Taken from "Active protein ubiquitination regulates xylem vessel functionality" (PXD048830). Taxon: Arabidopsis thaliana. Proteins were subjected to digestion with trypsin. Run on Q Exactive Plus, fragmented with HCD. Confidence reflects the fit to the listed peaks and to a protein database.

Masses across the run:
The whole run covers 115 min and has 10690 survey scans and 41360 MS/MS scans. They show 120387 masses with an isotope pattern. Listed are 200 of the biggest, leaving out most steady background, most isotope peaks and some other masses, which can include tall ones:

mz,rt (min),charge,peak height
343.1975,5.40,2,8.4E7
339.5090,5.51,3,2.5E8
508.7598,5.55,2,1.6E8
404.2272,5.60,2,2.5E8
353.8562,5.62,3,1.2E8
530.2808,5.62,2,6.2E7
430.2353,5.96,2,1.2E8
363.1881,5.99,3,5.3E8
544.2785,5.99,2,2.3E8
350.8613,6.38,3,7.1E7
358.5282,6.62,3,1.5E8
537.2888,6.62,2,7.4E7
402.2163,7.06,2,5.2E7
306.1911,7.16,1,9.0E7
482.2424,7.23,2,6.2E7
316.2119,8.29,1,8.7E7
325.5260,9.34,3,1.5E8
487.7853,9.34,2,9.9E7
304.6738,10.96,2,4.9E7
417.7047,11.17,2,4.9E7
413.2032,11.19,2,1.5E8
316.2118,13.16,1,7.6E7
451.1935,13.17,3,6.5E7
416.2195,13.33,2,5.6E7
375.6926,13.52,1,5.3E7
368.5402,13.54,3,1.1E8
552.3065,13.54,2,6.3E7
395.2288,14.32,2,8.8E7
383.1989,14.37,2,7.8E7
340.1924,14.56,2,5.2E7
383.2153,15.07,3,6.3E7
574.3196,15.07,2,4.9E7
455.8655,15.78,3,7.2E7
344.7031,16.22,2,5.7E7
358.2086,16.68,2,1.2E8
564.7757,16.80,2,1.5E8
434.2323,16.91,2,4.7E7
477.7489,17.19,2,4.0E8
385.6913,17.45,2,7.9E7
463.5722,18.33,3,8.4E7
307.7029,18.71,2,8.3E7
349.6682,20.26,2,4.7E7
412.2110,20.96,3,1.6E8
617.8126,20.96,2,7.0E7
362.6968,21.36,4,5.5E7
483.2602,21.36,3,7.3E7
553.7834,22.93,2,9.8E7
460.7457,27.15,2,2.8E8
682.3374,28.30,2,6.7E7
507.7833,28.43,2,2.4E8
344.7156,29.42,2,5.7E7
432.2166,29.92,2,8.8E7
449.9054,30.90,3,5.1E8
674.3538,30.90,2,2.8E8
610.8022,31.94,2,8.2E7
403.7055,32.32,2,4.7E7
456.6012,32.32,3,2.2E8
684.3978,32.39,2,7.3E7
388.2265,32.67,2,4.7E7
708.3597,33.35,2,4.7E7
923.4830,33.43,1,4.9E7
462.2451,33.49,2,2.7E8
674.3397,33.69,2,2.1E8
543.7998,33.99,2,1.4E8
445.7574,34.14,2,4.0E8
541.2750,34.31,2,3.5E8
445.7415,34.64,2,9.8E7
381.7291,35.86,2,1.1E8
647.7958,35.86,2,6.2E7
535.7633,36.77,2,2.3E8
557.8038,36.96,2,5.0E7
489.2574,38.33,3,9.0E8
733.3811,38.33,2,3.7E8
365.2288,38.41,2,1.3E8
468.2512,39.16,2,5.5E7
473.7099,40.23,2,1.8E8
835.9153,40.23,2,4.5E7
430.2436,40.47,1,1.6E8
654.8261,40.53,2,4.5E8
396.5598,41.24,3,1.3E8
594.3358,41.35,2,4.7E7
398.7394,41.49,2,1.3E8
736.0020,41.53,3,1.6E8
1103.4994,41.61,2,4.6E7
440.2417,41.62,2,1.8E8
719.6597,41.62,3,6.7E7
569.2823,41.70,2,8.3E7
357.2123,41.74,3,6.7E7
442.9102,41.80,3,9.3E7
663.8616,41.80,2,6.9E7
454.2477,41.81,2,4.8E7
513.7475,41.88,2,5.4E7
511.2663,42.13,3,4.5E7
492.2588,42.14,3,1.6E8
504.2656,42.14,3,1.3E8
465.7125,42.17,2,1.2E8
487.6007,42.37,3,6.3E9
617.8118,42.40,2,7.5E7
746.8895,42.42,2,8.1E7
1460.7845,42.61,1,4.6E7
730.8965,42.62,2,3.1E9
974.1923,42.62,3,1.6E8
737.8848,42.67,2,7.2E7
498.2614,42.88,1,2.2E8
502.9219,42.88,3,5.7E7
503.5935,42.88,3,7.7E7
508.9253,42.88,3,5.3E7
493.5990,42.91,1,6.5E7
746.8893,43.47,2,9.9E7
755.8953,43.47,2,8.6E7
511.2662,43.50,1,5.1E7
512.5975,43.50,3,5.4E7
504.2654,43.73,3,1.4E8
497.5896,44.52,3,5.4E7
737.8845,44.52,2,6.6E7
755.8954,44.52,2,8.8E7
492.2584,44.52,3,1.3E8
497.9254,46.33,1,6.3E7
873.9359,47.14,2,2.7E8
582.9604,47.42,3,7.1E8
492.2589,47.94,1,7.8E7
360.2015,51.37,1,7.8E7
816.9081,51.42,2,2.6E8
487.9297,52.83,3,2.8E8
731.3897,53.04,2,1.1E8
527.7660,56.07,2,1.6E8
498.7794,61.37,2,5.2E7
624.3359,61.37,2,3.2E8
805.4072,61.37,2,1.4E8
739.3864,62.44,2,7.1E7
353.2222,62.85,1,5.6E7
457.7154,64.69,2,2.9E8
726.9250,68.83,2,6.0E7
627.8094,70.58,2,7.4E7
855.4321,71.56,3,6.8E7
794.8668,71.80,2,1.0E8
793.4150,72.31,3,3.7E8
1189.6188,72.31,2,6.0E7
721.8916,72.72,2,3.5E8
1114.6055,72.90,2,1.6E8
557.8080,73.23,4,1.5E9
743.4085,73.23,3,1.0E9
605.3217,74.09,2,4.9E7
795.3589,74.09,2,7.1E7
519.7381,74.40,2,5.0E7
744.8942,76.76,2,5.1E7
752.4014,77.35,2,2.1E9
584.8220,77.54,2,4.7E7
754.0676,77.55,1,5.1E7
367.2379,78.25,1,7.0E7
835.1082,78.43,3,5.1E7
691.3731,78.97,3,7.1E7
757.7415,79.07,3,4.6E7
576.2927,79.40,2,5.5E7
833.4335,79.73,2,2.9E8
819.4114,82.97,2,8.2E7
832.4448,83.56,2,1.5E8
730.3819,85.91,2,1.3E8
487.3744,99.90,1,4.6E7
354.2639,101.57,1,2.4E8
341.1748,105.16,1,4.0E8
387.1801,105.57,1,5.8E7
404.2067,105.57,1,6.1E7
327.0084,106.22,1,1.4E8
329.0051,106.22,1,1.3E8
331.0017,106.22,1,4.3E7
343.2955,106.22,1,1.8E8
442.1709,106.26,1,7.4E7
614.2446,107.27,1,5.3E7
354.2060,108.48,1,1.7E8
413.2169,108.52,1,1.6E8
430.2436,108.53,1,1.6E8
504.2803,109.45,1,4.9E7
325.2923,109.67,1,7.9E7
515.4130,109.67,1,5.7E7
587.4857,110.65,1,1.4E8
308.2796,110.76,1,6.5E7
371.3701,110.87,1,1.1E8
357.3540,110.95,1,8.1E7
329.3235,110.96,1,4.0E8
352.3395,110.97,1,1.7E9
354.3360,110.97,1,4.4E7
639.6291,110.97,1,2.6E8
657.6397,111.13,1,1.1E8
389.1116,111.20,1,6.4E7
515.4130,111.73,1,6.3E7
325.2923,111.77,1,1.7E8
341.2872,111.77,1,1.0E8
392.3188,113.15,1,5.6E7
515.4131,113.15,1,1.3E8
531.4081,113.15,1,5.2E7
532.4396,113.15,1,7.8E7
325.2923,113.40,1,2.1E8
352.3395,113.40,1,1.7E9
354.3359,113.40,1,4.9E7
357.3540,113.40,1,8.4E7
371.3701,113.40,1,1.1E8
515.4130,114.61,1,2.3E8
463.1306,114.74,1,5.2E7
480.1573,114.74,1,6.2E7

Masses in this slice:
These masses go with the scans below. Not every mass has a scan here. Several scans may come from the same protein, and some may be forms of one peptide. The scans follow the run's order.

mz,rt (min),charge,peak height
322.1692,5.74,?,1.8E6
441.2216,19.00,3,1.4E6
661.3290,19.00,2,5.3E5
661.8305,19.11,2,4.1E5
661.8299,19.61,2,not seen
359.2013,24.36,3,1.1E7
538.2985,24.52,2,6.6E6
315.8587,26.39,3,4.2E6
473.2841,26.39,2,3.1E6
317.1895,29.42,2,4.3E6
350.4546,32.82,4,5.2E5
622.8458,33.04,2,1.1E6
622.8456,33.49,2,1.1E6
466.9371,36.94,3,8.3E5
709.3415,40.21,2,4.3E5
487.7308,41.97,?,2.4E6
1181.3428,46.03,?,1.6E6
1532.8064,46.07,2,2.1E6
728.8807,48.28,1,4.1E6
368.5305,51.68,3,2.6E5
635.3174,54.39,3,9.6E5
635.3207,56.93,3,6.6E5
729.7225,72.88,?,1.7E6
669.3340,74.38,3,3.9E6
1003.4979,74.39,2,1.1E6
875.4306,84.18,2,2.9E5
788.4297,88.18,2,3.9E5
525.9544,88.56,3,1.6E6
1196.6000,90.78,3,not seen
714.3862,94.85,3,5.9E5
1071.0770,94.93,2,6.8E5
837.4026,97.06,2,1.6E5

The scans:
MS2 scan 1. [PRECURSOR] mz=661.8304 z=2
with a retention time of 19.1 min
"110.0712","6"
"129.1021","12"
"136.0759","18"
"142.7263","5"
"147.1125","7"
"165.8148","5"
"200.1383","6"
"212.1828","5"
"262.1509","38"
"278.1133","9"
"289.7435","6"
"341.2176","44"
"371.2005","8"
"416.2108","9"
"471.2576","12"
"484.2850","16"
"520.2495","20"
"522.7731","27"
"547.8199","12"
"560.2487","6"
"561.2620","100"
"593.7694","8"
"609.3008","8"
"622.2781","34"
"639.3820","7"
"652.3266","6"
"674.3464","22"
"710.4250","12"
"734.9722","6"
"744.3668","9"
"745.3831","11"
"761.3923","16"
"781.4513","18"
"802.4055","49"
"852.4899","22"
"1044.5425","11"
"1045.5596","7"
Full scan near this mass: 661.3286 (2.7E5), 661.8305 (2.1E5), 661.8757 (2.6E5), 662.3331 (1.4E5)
Best candidate: YNK(gg)GAIPSDSR via the M+1 peak
How sure: 99%
Could also be: none
Protein: Probable voltage-gated potassium channel subunit beta (KAB1, O23016)
Ions assigned:
  262.1509 y2
  561.2620 y5
  674.3464 y6
  745.3831 y7
  802.4055 y8
  1044.5425 y9
  522.7731 y9 2+
  278.1133 b2
  520.2495 b3
  761.3923 b6
  560.2487 b4-NH3
  744.3668 b6-NH3
  652.3266 prec-H2O 2+
  371.2005 internal K(gg)GA
  484.2850 internal K(gg)GAI
  136.0759 imm. Y

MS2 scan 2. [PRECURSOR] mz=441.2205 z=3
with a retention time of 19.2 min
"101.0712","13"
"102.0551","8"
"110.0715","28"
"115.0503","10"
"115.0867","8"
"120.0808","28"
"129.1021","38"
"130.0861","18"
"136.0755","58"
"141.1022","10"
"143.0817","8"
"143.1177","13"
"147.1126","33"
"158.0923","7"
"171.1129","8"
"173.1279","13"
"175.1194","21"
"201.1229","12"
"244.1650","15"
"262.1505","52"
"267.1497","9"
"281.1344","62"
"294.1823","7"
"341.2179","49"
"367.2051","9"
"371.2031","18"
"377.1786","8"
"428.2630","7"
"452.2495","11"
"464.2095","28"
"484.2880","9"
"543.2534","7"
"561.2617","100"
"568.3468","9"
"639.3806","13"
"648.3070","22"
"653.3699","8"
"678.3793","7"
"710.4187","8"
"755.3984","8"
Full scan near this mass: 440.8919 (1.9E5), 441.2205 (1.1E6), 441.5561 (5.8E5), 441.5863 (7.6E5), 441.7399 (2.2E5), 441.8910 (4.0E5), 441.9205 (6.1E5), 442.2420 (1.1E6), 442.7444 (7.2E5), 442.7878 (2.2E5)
Best candidate: YNK(gg)GAIPSDSR
How sure: 99%
Could also be: none
Protein: Probable voltage-gated potassium channel subunit beta (KAB1, O23016)
Ions assigned:
  175.1194 y1
  262.1505 y2
  377.1786 y3
  464.2095 y4
  561.2617 y5
  281.1344 y5 2+
  648.3070 b5
  158.0923 y1-NH3
  543.2534 y5-H2O
  371.2031 internal K(gg)GA
  484.2880 internal K(gg)GAI
  136.0755 imm. Y

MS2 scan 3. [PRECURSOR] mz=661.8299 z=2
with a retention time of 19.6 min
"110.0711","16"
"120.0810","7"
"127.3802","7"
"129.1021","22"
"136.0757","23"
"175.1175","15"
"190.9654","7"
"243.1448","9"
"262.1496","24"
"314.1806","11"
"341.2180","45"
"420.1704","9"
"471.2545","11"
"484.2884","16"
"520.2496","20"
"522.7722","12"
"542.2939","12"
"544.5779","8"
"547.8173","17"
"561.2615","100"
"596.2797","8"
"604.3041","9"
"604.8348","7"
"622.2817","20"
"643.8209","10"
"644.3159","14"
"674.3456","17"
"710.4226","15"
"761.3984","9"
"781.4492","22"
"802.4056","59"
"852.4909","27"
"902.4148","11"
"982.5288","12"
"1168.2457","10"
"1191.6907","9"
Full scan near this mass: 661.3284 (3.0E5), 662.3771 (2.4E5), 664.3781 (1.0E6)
Best candidate: YNK(gg)GAIPSDSR via the M+1 peak
How sure: 99%
Could also be: none
Protein: Probable voltage-gated potassium channel subunit beta (KAB1, O23016)
Ions assigned:
  175.1175 y1
  262.1496 y2
  561.2615 y5
  674.3456 y6
  802.4056 y8
  522.7722 y9 2+
  520.2496 b3
  761.3984 b6
  484.2884 internal K(gg)GAI
  136.0757 imm. Y

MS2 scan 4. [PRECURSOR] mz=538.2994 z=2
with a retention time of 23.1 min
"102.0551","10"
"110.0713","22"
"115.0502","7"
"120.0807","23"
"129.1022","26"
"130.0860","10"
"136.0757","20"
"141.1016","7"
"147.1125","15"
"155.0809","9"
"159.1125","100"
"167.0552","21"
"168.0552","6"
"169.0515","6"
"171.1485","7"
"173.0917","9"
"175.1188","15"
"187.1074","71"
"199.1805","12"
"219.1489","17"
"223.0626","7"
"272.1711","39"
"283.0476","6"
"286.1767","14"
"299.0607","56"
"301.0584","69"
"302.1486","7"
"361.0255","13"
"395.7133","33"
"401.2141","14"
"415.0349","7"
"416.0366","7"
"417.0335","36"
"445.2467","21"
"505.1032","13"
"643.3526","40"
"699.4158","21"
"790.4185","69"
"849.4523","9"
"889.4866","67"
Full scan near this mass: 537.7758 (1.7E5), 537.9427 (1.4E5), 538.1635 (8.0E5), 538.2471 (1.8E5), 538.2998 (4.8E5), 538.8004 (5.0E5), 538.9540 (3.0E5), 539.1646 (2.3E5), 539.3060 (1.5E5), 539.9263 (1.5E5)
Best candidate: SVVFK(gg)EPR
How sure: 99%
Could also be: none
Protein: Phosphoenolpyruvate carboxylase 2 (PPC2, Q5GM68)
Ions assigned:
  175.1188 y1
  272.1711 y2
  401.2141 y3
  643.3526 y4
  790.4185 y5
  395.7133 y5 2+
  889.4866 y6
  445.2467 y6 2+
  187.1074 b2
  286.1767 b3
  159.1125 a2
  102.0551 imm. E
  120.0807 imm. F

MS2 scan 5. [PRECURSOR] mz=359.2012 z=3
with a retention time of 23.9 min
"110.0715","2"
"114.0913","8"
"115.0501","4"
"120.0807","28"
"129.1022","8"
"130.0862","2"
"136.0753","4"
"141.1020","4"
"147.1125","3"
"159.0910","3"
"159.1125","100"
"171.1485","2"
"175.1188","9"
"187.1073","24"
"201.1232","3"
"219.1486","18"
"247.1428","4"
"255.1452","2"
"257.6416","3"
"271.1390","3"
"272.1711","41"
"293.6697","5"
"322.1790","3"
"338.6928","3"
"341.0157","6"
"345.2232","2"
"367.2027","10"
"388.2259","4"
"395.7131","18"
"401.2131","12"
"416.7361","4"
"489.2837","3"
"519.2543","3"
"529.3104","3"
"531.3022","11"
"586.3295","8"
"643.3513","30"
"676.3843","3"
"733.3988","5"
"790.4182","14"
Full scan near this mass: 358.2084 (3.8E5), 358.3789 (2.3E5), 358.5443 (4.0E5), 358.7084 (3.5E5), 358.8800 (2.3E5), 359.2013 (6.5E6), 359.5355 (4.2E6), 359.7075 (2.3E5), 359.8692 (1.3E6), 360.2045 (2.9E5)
The same neutral mass as scan 4, at another charge. Recurring here: scan 4's b2, y1, y2, y3, y4, y5 and y5 2+.
Best candidate: SVVFK(gg)EPR
How sure: 99%
Could also be: none
Protein: Phosphoenolpyruvate carboxylase 2 (PPC2, Q5GM68)
Ions assigned:
  175.1188 y1
  272.1711 y2
  401.2131 y3
  643.3513 y4
  322.1790 y4 2+
  790.4182 y5
  395.7131 y5 2+
  187.1073 b2
  255.1452 y2-NH3
  159.1125 a2
  219.1486 internal VF-CO
  247.1428 internal VF
  489.2837 internal VFK(gg)
  519.2543 internal FK(gg)E
  120.0807 imm. F

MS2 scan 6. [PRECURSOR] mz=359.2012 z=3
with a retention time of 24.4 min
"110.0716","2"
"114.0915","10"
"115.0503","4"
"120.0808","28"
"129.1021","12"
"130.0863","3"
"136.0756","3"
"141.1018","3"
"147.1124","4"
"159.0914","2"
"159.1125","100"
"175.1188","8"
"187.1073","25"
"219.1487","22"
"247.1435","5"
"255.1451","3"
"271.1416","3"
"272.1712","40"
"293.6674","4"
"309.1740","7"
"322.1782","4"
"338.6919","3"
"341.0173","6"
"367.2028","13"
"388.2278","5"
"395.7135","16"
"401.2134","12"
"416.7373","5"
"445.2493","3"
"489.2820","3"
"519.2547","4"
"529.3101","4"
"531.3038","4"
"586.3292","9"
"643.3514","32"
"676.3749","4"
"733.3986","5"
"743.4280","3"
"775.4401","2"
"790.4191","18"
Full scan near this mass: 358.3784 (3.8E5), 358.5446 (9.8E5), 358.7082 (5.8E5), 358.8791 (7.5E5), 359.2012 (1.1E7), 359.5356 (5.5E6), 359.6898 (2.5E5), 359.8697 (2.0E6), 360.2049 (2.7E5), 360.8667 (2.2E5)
Same precursor as scan 5. The peaks in common include that scan's b2, y1, y2, y3, y4, y4 2+, y5 and y5 2+.
Best candidate: SVVFK(gg)EPR
How sure: 99%
Could also be: none
Protein: Phosphoenolpyruvate carboxylase 2 (PPC2, Q5GM68)
Ions assigned:
  175.1188 y1
  272.1712 y2
  401.2134 y3
  643.3514 y4
  322.1782 y4 2+
  790.4191 y5
  395.7135 y5 2+
  445.2493 y6 2+
  187.1073 b2
  255.1451 y2-NH3
  159.1125 a2
  219.1487 internal VF-CO
  247.1435 internal VF
  489.2820 internal VFK(gg)
  519.2547 internal FK(gg)E
  120.0808 imm. F

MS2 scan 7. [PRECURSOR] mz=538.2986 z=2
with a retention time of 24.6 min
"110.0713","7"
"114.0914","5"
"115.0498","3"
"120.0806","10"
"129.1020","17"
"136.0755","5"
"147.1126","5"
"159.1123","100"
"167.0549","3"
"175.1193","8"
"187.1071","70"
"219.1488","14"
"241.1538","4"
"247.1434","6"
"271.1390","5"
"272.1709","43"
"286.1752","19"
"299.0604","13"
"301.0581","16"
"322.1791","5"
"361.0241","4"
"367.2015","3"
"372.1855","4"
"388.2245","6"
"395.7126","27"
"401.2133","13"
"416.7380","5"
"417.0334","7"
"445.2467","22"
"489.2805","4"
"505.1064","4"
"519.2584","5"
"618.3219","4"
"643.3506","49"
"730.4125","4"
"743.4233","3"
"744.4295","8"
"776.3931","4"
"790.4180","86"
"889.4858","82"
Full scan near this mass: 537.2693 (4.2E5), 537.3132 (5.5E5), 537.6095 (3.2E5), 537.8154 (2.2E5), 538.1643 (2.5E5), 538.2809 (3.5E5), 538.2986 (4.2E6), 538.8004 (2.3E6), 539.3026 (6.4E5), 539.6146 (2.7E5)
The same neutral mass as scan 5, at another charge. The peaks in common include scan 5's b2, y1, y2, y3, y4, y4 2+, y5 and y5 2+.
Best candidate: SVVFK(gg)EPR
How sure: 99%
Could also be: none
Protein: Phosphoenolpyruvate carboxylase 2 (PPC2, Q5GM68)
Ions assigned:
  175.1193 y1
  272.1709 y2
  401.2133 y3
  643.3506 y4
  322.1791 y4 2+
  790.4180 y5
  395.7126 y5 2+
  889.4858 y6
  445.2467 y6 2+
  187.1071 b2
  286.1752 b3
  159.1123 a2
  219.1488 internal VF-CO
  247.1434 internal VF
  372.1855 internal K(gg)E
  489.2805 internal VFK(gg)
  519.2584 internal FK(gg)E
  618.3219 internal VFK(gg)E
  120.0806 imm. F

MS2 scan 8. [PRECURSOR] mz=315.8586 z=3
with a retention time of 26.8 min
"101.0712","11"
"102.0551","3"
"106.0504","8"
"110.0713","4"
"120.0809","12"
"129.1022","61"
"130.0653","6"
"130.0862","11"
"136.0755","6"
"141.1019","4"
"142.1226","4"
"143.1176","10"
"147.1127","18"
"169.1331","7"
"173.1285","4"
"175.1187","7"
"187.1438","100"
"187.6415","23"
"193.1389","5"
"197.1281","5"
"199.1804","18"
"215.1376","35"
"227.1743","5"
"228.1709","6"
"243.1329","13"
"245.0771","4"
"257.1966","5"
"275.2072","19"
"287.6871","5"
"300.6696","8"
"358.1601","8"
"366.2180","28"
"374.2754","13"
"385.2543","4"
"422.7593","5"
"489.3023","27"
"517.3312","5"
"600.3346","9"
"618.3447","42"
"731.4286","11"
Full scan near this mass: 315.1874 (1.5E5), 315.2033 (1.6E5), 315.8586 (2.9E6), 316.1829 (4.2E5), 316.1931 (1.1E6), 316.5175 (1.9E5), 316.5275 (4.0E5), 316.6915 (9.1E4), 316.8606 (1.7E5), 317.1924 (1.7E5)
Best candidate: TLLEDVKK
How sure: 99%
Could also be: none
Protein: Serine--glyoxylate aminotransferase (AGT1, Q56YA5)
Ions assigned:
  147.1127 y1
  275.2072 y2
  374.2754 y3
  187.6415 y3 2+
  489.3023 y4
  618.3447 y5
  731.4286 y6
  366.2180 y6 2+
  422.7593 y7 2+
  215.1376 b2
  129.1022 y1-H2O
  130.0862 y1-NH3
  257.1966 y2-H2O
  600.3346 y5-H2O
  300.6696 y5-H2O 2+
  197.1281 b2-H2O
  187.1438 a2
  199.1804 internal LL-CO
  227.1743 internal LL
  228.1709 internal VK
  243.1329 internal LE
  245.0771 internal ED
  358.1601 internal LED
  102.0551 imm. E

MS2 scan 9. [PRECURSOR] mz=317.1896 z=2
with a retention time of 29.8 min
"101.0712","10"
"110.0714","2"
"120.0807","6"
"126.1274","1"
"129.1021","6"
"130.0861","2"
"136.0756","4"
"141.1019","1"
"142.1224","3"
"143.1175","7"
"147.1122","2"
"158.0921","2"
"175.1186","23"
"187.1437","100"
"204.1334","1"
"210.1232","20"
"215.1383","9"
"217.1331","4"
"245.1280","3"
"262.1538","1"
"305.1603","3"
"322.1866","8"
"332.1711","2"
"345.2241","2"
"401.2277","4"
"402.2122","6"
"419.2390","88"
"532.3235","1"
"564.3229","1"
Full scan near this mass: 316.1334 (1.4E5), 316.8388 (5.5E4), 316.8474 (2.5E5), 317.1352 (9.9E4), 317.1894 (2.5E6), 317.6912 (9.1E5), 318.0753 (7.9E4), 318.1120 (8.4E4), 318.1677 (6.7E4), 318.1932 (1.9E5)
Best candidate: no reliable match

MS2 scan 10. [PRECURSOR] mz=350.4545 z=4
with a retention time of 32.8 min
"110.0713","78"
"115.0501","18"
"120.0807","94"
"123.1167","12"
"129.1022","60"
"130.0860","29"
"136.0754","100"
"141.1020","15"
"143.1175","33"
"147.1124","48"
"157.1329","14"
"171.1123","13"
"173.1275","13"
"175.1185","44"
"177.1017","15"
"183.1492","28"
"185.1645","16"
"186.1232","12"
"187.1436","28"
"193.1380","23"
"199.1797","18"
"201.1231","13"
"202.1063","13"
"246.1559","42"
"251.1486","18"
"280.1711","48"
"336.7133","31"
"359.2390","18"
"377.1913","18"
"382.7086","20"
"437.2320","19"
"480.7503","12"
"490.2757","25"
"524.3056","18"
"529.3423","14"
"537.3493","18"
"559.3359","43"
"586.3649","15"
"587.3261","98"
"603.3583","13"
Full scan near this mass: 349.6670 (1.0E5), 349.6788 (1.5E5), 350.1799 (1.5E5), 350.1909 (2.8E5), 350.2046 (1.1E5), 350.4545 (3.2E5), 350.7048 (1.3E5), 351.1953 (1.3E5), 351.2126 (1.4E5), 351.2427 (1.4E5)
Best candidate: TLHPNIHGGILAR
How sure: 99%
Could also be: none
Protein: hypothetical protein (AT9943_LOCUS8524, A0A7G2EHA6)
Ions assigned:
  175.1185 y1
  246.1559 y2
  359.2390 y3
  529.3423 y5
  586.3649 y6
  524.3056 y10 2+
  187.1436 a2
  110.0713 imm. H

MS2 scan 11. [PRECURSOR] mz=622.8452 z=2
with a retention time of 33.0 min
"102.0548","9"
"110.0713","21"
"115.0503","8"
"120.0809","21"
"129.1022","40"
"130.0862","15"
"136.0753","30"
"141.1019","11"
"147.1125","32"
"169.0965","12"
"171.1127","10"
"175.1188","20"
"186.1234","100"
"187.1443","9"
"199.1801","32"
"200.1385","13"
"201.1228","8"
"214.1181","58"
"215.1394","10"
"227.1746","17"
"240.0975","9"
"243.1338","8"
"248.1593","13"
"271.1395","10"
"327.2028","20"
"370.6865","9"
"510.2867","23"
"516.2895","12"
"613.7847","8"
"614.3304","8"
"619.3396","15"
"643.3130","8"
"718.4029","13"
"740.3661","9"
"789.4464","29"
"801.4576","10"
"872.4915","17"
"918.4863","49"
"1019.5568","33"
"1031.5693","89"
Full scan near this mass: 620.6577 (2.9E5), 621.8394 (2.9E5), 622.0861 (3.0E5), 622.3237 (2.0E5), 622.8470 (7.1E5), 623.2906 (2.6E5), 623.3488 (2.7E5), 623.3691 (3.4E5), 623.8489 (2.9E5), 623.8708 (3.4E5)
Best candidate: NVLEAVK(gg)ETK
How sure: 99%
Could also be: none
Protein: RNA helicase (AXX17_At4g38160, A0A178US90)
Ions assigned:
  147.1125 y1
  248.1593 y2
  619.3396 y4
  718.4029 y5
  789.4464 y6
  918.4863 y7
  1031.5693 y8
  516.2895 y8 2+
  214.1181 b2
  327.2028 b3
  129.1022 y1-H2O
  130.0862 y1-NH3
  186.1234 a2
  614.3304 prec-NH3 2+
  171.1127 internal AV
  215.1394 internal LE-CO
  243.1338 internal LE
  102.0548 imm. E

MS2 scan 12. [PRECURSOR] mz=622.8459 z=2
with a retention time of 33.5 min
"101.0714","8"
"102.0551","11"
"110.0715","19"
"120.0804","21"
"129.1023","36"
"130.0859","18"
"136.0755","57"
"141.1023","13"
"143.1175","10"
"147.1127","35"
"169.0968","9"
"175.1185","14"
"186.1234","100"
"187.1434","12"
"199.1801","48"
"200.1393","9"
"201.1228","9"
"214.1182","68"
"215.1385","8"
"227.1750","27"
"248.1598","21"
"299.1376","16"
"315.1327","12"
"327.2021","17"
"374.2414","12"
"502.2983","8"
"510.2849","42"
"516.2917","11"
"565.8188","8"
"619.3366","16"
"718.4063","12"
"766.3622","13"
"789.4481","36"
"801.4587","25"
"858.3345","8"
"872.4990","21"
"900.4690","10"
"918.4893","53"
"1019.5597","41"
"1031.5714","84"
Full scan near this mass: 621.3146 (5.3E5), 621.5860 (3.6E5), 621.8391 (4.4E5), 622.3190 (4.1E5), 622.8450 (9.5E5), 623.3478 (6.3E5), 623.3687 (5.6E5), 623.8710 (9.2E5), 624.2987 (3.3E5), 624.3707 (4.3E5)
The same precursor as scan 11. The peaks in common include scan 11's y1, y2, y4, y5, y6, y7, y8 and y8 2+.
Best candidate: NVLEAVK(gg)ETK
How sure: 99%
Could also be: none
Protein: RNA helicase (AXX17_At4g38160, A0A178US90)
Ions assigned:
  147.1127 y1
  248.1598 y2
  619.3366 y4
  718.4063 y5
  789.4481 y6
  918.4893 y7
  1031.5714 y8
  516.2917 y8 2+
  565.8188 y9 2+
  214.1182 b2
  327.2021 b3
  129.1023 y1-H2O
  130.0859 y1-NH3
  900.4690 y7-H2O
  186.1234 a2
  102.0551 imm. E

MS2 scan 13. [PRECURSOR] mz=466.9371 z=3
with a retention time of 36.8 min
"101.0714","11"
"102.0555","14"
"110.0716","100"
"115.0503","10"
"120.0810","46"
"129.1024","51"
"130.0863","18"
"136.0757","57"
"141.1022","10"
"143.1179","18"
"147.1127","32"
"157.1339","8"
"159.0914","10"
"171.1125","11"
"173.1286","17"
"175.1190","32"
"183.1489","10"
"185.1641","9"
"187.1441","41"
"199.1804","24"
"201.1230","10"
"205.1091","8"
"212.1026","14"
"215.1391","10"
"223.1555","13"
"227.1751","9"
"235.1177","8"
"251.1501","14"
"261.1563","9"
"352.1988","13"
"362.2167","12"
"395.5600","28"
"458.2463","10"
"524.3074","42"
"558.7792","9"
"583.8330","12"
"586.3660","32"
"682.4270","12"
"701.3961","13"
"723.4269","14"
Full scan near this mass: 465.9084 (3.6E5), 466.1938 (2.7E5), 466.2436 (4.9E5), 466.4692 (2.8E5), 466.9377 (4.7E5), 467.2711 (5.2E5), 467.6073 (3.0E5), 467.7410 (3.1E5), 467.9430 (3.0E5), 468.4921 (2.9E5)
Same neutral mass as scan 10, in a different charge state, but 4 min later. Shared peaks include scan 10's y1, y6 and y10 2+.
Best candidate: TLHPNIHGGILAR
How sure: 90%
Could also be: none
Protein: hypothetical protein (AT9943_LOCUS8524, A0A7G2EHA6)
Ions assigned:
  175.1190 y1
  586.3660 y6
  723.4269 y7
  362.2167 y7 2+
  524.3074 y10 2+
  395.5600 y11 3+
  215.1391 b2
  352.1988 b3
  187.1441 a2
  110.0716 imm. H

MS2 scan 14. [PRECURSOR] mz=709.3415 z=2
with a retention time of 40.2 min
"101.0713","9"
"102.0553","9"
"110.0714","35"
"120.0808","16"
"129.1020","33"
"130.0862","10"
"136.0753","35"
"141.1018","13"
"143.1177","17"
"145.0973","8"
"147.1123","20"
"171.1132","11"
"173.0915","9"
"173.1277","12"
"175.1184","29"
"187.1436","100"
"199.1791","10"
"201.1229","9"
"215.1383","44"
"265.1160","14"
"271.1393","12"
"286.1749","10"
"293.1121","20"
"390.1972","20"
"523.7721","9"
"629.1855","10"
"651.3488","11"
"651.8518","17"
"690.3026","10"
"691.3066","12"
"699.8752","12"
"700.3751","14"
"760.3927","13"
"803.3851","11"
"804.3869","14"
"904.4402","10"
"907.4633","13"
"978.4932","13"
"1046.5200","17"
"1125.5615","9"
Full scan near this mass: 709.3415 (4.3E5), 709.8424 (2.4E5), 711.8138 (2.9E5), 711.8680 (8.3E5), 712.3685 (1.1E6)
Best candidate: YEFAFEK(gg)NQK
How sure: 99%
Could also be: none
Protein: Protein yippee-like At3g11230 (At3g11230, Q9C777)
Ions assigned:
  147.1123 y1
  760.3927 y5
  907.4633 y6
  978.4932 y7
  1125.5615 y8
  293.1121 b2
  129.1020 y1-H2O
  130.0862 y1-NH3
  265.1160 a2
  101.0713 imm. Q
  102.0553 imm. E
  120.0808 imm. F
  136.0753 imm. Y

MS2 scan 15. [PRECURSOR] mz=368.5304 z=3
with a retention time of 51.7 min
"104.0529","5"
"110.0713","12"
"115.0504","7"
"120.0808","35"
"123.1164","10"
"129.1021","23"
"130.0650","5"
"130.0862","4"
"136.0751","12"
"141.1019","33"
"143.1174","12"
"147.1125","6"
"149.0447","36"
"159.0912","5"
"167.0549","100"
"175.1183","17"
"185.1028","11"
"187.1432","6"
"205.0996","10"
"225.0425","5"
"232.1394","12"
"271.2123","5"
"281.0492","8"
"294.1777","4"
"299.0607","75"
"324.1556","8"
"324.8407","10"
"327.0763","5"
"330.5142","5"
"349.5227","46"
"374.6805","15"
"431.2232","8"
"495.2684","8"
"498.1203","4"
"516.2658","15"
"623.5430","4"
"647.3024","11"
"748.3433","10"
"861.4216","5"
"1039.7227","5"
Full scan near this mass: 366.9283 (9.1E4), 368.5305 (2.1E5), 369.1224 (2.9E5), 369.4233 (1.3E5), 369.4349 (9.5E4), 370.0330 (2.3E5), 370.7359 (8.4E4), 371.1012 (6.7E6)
Best candidate: K(gg)LTMFHGR
How sure: 99%
Could also be: none
Protein: Phosphoenolpyruvate carboxylase 2 (PPC2, Q5GM68) (or a close relative)
Ions assigned:
  175.1183 y1
  232.1394 y2
  185.1028 y3 2+
  516.2658 y4
  647.3024 y5
  324.1556 y5 2+
  374.6805 y6 2+
  431.2232 y7 2+
  104.0529 imm. M
  110.0713 imm. H
  120.0808 imm. F

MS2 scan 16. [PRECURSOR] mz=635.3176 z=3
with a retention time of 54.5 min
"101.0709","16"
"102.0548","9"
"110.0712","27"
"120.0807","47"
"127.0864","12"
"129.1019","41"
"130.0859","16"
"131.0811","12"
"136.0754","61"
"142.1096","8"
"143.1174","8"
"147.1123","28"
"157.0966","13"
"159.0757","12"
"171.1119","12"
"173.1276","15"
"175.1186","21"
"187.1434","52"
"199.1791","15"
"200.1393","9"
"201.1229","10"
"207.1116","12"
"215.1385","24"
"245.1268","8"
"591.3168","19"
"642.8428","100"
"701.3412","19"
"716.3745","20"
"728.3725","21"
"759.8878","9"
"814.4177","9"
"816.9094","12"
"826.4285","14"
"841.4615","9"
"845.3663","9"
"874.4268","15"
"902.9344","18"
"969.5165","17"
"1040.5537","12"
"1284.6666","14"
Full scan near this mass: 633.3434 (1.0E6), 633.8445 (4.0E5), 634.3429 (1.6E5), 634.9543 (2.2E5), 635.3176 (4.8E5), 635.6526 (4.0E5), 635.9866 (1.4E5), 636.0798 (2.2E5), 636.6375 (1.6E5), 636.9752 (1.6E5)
Best candidate: VGDGGSFPFAGALHSK(gg)SR
How sure: 99%
Could also be: none
Protein: Probable pectin methylesterase CGR2 (CGR2, Q9M2Y6)
Ions assigned:
  175.1186 y1
  591.3168 y4
  728.3725 y5
  841.4615 y6
  969.5165 y8
  1040.5537 y9
  1284.6666 y11
  642.8428 y11 2+
  716.3745 y12 2+
  759.8878 y13 2+
  816.9094 y15 2+
  874.4268 y16 2+
  902.9344 y17 2+
  157.0966 b2
  245.1268 y2-NH3
  129.1019 a2
  110.0712 imm. H
  120.0807 imm. F

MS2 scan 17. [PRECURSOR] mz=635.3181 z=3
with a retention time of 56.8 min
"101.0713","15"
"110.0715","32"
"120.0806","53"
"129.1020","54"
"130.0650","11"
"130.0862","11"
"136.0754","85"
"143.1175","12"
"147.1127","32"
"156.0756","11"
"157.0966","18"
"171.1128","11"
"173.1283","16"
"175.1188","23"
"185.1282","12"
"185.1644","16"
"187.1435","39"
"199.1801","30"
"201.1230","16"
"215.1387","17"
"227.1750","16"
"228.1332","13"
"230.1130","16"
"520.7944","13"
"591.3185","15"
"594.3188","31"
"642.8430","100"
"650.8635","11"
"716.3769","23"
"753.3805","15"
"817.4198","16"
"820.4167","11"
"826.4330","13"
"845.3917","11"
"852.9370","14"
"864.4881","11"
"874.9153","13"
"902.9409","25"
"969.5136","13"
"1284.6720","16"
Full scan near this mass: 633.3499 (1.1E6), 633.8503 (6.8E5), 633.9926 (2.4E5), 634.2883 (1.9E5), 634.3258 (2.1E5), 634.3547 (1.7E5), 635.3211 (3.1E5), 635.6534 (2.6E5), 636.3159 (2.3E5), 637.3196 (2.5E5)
Same precursor as scan 16, but 2 min later. Recurring here: scan 16's b2, y1, y4, y8, y11, y11 2+, y12 2+ and y17 2+.
Best candidate: VGDGGSFPFAGALHSK(gg)SR
How sure: 90%
Could also be: none
Protein: Probable pectin methylesterase CGR2 (CGR2, Q9M2Y6)
Ions assigned:
  175.1188 y1
  591.3185 y4
  969.5136 y8
  594.3188 y10 2+
  1284.6720 y11
  642.8430 y11 2+
  716.3769 y12 2+
  902.9409 y17 2+
  157.0966 b2
  129.1020 a2
  185.1282 internal AL
  110.0715 imm. H
  120.0806 imm. F

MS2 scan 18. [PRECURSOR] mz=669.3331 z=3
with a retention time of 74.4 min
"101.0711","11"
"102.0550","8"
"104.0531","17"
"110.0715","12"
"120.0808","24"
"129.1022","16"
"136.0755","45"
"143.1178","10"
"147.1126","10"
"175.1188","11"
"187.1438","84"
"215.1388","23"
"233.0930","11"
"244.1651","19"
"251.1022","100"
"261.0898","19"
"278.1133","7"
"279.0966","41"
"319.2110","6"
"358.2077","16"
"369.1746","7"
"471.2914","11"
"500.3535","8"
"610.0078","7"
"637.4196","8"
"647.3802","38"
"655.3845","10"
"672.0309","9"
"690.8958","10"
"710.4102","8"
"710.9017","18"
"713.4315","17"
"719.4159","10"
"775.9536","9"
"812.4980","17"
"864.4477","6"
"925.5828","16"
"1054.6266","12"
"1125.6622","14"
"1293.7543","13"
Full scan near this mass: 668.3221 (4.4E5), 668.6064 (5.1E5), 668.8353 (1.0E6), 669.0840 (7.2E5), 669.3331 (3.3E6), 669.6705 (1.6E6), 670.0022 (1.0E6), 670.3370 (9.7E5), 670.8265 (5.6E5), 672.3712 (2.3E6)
Best candidate: DYMESSPAAELVK(gg)LNPK
How sure: 99%
Could also be: none
Protein: Phosphoenolpyruvate carboxylase 2 (PPC2, Q5GM68)
Ions assigned:
  147.1126 y1
  244.1651 y2
  358.2077 y3
  471.2914 y4
  713.4315 y5
  812.4980 y6
  925.5828 y7
  1054.6266 y8
  1125.6622 y9
  1293.7543 y11
  647.3802 y11 2+
  690.8958 y12 2+
  864.4477 y15 2+
  279.0966 b2
  129.1022 y1-H2O
  261.0898 b2-H2O
  251.1022 a2
  369.1746 internal PAAE
  102.0550 imm. E
  104.0531 imm. M
  136.0755 imm. Y

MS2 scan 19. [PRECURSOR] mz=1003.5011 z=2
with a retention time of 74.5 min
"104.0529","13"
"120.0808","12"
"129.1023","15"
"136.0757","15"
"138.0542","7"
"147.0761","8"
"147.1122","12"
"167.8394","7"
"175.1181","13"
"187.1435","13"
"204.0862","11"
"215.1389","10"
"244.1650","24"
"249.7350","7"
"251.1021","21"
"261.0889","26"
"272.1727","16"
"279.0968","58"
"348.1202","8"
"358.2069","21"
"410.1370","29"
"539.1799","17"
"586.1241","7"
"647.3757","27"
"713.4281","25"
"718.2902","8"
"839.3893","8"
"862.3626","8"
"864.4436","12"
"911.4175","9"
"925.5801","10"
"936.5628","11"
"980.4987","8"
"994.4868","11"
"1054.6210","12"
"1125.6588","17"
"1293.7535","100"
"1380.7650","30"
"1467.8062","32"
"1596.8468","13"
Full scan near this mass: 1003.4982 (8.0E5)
Same neutral mass as scan 18, in a different charge state and at about the same time. The peaks in common include scan 18's y3, y5, y7, y8, y9, y11, y11 2+ and y15 2+.
Best candidate: DYMESSPAAELVK(gg)LNPK
How sure: 99%
Could also be: none
Protein: Phosphoenolpyruvate carboxylase 2 (PPC2, Q5GM68)
Ions assigned:
  147.1122 y1
  244.1650 y2
  358.2069 y3
  713.4281 y5
  925.5801 y7
  1054.6210 y8
  1125.6588 y9
  1293.7535 y11
  647.3757 y11 2+
  1467.8062 y13
  1596.8468 y14
  864.4436 y15 2+
  279.0968 b2
  410.1370 b3
  539.1799 b4
  129.1023 y1-H2O
  261.0889 b2-H2O
  251.1021 a2
  994.4868 prec-H2O 2+
  348.1202 internal MES
  104.0529 imm. M
  136.0757 imm. Y

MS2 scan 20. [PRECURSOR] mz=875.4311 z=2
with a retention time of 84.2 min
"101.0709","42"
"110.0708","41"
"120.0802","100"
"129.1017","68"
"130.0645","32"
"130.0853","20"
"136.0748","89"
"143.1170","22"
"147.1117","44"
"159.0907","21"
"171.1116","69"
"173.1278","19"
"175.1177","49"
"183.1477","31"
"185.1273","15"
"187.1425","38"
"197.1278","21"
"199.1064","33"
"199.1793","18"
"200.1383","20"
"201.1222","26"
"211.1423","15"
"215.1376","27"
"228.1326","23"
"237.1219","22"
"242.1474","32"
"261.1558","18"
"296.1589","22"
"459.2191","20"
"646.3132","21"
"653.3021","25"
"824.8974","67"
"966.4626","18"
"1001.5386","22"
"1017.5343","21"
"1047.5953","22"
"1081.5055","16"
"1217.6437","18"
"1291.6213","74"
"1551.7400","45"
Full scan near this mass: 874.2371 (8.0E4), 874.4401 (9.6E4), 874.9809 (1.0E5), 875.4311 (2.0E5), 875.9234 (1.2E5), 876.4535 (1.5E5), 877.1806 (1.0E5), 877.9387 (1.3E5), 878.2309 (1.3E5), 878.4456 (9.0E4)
Best candidate: TPPYPLDALEPYMSR
How sure: 99%
Could also be: none
Protein: Superoxide dismutase [Fe] 3, chloroplastic (FSD3, Q9FMX0)
Ions assigned:
  175.1177 y1
  653.3021 y5
  966.4626 y8
  1291.6213 y11
  646.3132 y11 2+
  1551.7400 y13
  824.8974 y14 2+
  199.1064 b2
  296.1589 b3
  459.2191 b4
  171.1116 a2
  183.1477 internal PL-CO
  185.1273 internal AL
  211.1423 internal PL
  136.0748 imm. Y

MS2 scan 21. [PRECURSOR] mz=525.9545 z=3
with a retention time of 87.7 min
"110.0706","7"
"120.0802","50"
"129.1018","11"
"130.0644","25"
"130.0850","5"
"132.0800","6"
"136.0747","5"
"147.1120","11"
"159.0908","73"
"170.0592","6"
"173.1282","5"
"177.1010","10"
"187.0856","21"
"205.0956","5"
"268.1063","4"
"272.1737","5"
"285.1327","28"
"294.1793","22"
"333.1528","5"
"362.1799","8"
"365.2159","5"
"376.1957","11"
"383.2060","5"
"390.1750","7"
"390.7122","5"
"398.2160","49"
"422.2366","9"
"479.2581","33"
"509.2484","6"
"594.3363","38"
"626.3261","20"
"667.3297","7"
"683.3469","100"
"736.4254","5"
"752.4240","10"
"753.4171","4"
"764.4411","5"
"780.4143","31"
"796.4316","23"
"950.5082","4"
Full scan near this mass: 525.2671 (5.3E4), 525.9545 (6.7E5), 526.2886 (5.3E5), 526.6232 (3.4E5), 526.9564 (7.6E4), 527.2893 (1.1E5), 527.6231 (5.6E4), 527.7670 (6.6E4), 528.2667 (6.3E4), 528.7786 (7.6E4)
Best candidate: FHLPVWLGFGGAFK
How sure: 99%
Could also be: none
Protein: Phosphoenolpyruvate carboxylase 2 (PPC2, Q5GM68)
Ions assigned:
  147.1120 y1
  294.1793 y2
  365.2159 y3
  422.2366 y4
  479.2581 y5
  626.3261 y6
  683.3469 y7
  796.4316 y8
  285.1327 b2
  398.2160 b3
  594.3363 b5
  780.4143 b6
  390.7122 b6 2+
  129.1018 y1-H2O
  130.0850 y1-NH3
  752.4240 a6
  177.1010 internal GF-CO
  205.0956 internal GF
  333.1528 internal FGGA
  383.2060 internal PVW
  110.0706 imm. H
  120.0802 imm. F
  159.0908 imm. W

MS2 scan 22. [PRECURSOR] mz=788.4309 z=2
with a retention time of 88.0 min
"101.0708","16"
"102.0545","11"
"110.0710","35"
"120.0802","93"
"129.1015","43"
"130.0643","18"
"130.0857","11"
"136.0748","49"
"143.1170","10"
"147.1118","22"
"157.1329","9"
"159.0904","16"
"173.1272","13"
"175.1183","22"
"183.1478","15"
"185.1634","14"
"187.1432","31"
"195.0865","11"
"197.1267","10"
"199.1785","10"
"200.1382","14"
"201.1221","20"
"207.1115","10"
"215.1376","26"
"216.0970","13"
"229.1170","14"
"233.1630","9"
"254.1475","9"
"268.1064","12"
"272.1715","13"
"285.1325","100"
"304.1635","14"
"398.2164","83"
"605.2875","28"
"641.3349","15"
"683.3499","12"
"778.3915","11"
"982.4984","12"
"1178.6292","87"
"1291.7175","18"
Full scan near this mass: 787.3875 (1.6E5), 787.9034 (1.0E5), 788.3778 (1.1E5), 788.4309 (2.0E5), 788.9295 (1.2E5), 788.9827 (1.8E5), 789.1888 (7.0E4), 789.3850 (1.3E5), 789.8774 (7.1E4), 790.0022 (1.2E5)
The same neutral mass as scan 21, at another charge and at about the same time. Shared peaks include scan 21's b2, b3, y1 and y7.
Best candidate: FHLPVWLGFGGAFK
How sure: 90%
Could also be: none
Protein: Phosphoenolpyruvate carboxylase 2 (PPC2, Q5GM68)
Ions assigned:
  147.1118 y1
  683.3499 y7
  982.4984 y9
  1178.6292 y11
  1291.7175 y12
  285.1325 b2
  398.2164 b3
  129.1015 y1-H2O
  130.0857 y1-NH3
  197.1267 internal PV
  110.0710 imm. H
  120.0802 imm. F
  159.0904 imm. W

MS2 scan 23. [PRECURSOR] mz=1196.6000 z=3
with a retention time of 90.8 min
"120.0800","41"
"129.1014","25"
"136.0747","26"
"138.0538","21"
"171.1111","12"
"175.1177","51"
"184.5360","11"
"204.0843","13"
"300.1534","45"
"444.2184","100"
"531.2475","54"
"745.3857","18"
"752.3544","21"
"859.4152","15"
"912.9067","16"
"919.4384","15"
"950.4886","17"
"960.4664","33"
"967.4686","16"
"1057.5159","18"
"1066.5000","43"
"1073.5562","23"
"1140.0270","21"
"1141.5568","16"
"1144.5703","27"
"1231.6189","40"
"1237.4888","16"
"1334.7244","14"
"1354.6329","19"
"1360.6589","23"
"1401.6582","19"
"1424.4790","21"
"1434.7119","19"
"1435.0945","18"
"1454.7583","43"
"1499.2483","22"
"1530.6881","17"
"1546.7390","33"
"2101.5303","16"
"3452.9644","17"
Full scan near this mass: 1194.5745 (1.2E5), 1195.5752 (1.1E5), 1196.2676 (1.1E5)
Best candidate: IFK(gg)TTSGTPFLFPTTGTGAWESALTNTLSPGDR via the M+2 peak
How sure: 90%
Could also be: none
Protein: Serine--glyoxylate aminotransferase (AGT1, Q56YA5)
Ions assigned:
  175.1177 y1
  444.2184 y4
  531.2475 y5
  745.3857 y7
  859.4152 y8
  960.4664 y9
  1073.5562 y10
  1231.6189 y12
  1360.6589 y13
  1546.7390 y14
  967.4686 y19 2+
  1066.5000 y21 2+
  950.4886 b8
  1454.7583 b12
  300.1534 internal PTT
  120.0800 imm. F

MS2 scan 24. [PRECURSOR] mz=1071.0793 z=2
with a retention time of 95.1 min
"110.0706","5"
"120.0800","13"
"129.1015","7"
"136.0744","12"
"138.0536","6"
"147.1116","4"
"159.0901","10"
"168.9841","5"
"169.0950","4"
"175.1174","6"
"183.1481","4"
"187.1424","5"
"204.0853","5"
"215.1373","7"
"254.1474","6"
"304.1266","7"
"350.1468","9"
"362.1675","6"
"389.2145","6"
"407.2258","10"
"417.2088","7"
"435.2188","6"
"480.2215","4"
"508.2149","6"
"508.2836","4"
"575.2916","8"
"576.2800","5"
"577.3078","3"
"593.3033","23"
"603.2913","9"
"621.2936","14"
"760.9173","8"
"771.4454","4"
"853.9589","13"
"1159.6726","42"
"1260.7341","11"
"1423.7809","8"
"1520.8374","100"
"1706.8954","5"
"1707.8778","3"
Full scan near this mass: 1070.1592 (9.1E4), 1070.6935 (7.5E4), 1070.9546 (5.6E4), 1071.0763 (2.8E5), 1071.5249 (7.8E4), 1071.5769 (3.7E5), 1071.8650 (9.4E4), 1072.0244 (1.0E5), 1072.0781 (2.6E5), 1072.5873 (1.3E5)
Best candidate: LGTYWPYTPSIQLLYGLR
How sure: 90%
Could also be: none
Protein: Serine--glyoxylate aminotransferase (AGT1, Q56YA5)
Ions assigned:
  175.1174 y1
  508.2836 y4
  1159.6726 y10
  1260.7341 y11
  1423.7809 y12
  1520.8374 y13
  760.9173 y13 2+
  1706.8954 y14
  853.9589 y14 2+
  435.2188 b4
  621.2936 b5
  254.1474 b3-H2O
  417.2088 b4-H2O
  603.2913 b5-H2O
  407.2258 a4
  593.3033 a5
  350.1468 internal YW
  362.1675 internal PYT
  508.2149 internal GTYW
  136.0744 imm. Y
  159.0901 imm. W

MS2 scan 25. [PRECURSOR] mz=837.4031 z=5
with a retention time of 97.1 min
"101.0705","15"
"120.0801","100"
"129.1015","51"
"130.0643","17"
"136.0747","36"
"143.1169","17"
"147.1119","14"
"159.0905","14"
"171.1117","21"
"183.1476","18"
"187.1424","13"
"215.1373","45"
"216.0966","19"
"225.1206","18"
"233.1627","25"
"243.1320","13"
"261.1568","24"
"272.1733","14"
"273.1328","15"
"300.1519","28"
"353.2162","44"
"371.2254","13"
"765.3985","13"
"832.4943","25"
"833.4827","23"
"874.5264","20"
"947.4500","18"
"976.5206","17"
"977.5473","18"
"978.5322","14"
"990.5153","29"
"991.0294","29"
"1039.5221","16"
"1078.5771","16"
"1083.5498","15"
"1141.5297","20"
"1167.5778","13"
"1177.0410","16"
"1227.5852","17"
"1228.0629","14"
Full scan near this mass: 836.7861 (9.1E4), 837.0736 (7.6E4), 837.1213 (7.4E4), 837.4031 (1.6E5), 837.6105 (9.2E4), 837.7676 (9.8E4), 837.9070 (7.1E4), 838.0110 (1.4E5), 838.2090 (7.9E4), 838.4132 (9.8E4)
Best candidate: unknown

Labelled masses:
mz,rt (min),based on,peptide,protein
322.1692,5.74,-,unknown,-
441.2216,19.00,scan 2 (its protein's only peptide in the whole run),YNK(gg)GAIPSDSR,KAB1 (rests on one peptide)
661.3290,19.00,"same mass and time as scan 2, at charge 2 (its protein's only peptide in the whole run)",YNK(gg)GAIPSDSR,KAB1 (rests on one peptide)
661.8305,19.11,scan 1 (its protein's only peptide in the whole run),YNK(gg)GAIPSDSR via the M+1 peak,KAB1 (rests on one peptide)
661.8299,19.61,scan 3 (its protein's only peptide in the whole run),YNK(gg)GAIPSDSR via the M+1 peak,KAB1 (rests on one peptide)
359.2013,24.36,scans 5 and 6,SVVFK(gg)EPR,PPC2
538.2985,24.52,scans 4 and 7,SVVFK(gg)EPR,PPC2
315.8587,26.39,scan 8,TLLEDVKK,AGT1
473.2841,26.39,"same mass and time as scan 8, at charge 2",TLLEDVKK,AGT1
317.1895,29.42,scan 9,unknown,-
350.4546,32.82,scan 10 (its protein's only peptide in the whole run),TLHPNIHGGILAR,hypothetical protein (A0A7G2EHA6) (rests on one peptide)
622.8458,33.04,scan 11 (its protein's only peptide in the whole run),NVLEAVK(gg)ETK,RNA helicase (A0A178US90) (rests on one peptide)
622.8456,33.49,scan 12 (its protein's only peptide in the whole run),NVLEAVK(gg)ETK,RNA helicase (A0A178US90) (rests on one peptide)
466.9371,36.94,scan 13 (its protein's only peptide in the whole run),TLHPNIHGGILAR,hypothetical protein (A0A7G2EHA6) (rests on one peptide)
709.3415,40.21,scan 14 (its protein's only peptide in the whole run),YEFAFEK(gg)NQK,At3g11230 (rests on one peptide)
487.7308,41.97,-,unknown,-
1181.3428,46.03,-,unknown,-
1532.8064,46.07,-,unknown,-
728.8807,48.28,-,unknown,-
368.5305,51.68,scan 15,K(gg)LTMFHGR,PPC2 (or a close relative)
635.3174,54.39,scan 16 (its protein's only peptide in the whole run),VGDGGSFPFAGALHSK(gg)SR,CGR2 (rests on one peptide)
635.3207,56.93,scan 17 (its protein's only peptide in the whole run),VGDGGSFPFAGALHSK(gg)SR,CGR2 (rests on one peptide)
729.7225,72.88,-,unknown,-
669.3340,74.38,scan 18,DYMESSPAAELVK(gg)LNPK,PPC2
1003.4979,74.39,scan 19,DYMESSPAAELVK(gg)LNPK,PPC2
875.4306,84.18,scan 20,TPPYPLDALEPYMSR,FSD3
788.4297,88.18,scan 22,FHLPVWLGFGGAFK,PPC2
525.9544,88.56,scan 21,FHLPVWLGFGGAFK,PPC2
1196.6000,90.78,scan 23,IFK(gg)TTSGTPFLFPTTGTGAWESALTNTLSPGDR via the M+2 peak,AGT1
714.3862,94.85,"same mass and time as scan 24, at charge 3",LGTYWPYTPSIQLLYGLR,AGT1
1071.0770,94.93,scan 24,LGTYWPYTPSIQLLYGLR,AGT1
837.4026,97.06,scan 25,unknown,-

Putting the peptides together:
- Scans 4, 5, 6, 7, 15, 18, 19, 21 and 22: 4 peptides of Phosphoenolpyruvate carboxylase 2 (PPC2, Q5GM68). These scans cover residues 627-634, 723-730, 779-792 and 921-937 of its 963 residues. 1 of the peptides could also come from a close relative.
- Scans 8, 23 and 24: 3 peptides of Serine--glyoxylate aminotransferase (AGT1, Q56YA5). These scans cover residues 46-86 and 243-260 of its 401 residues.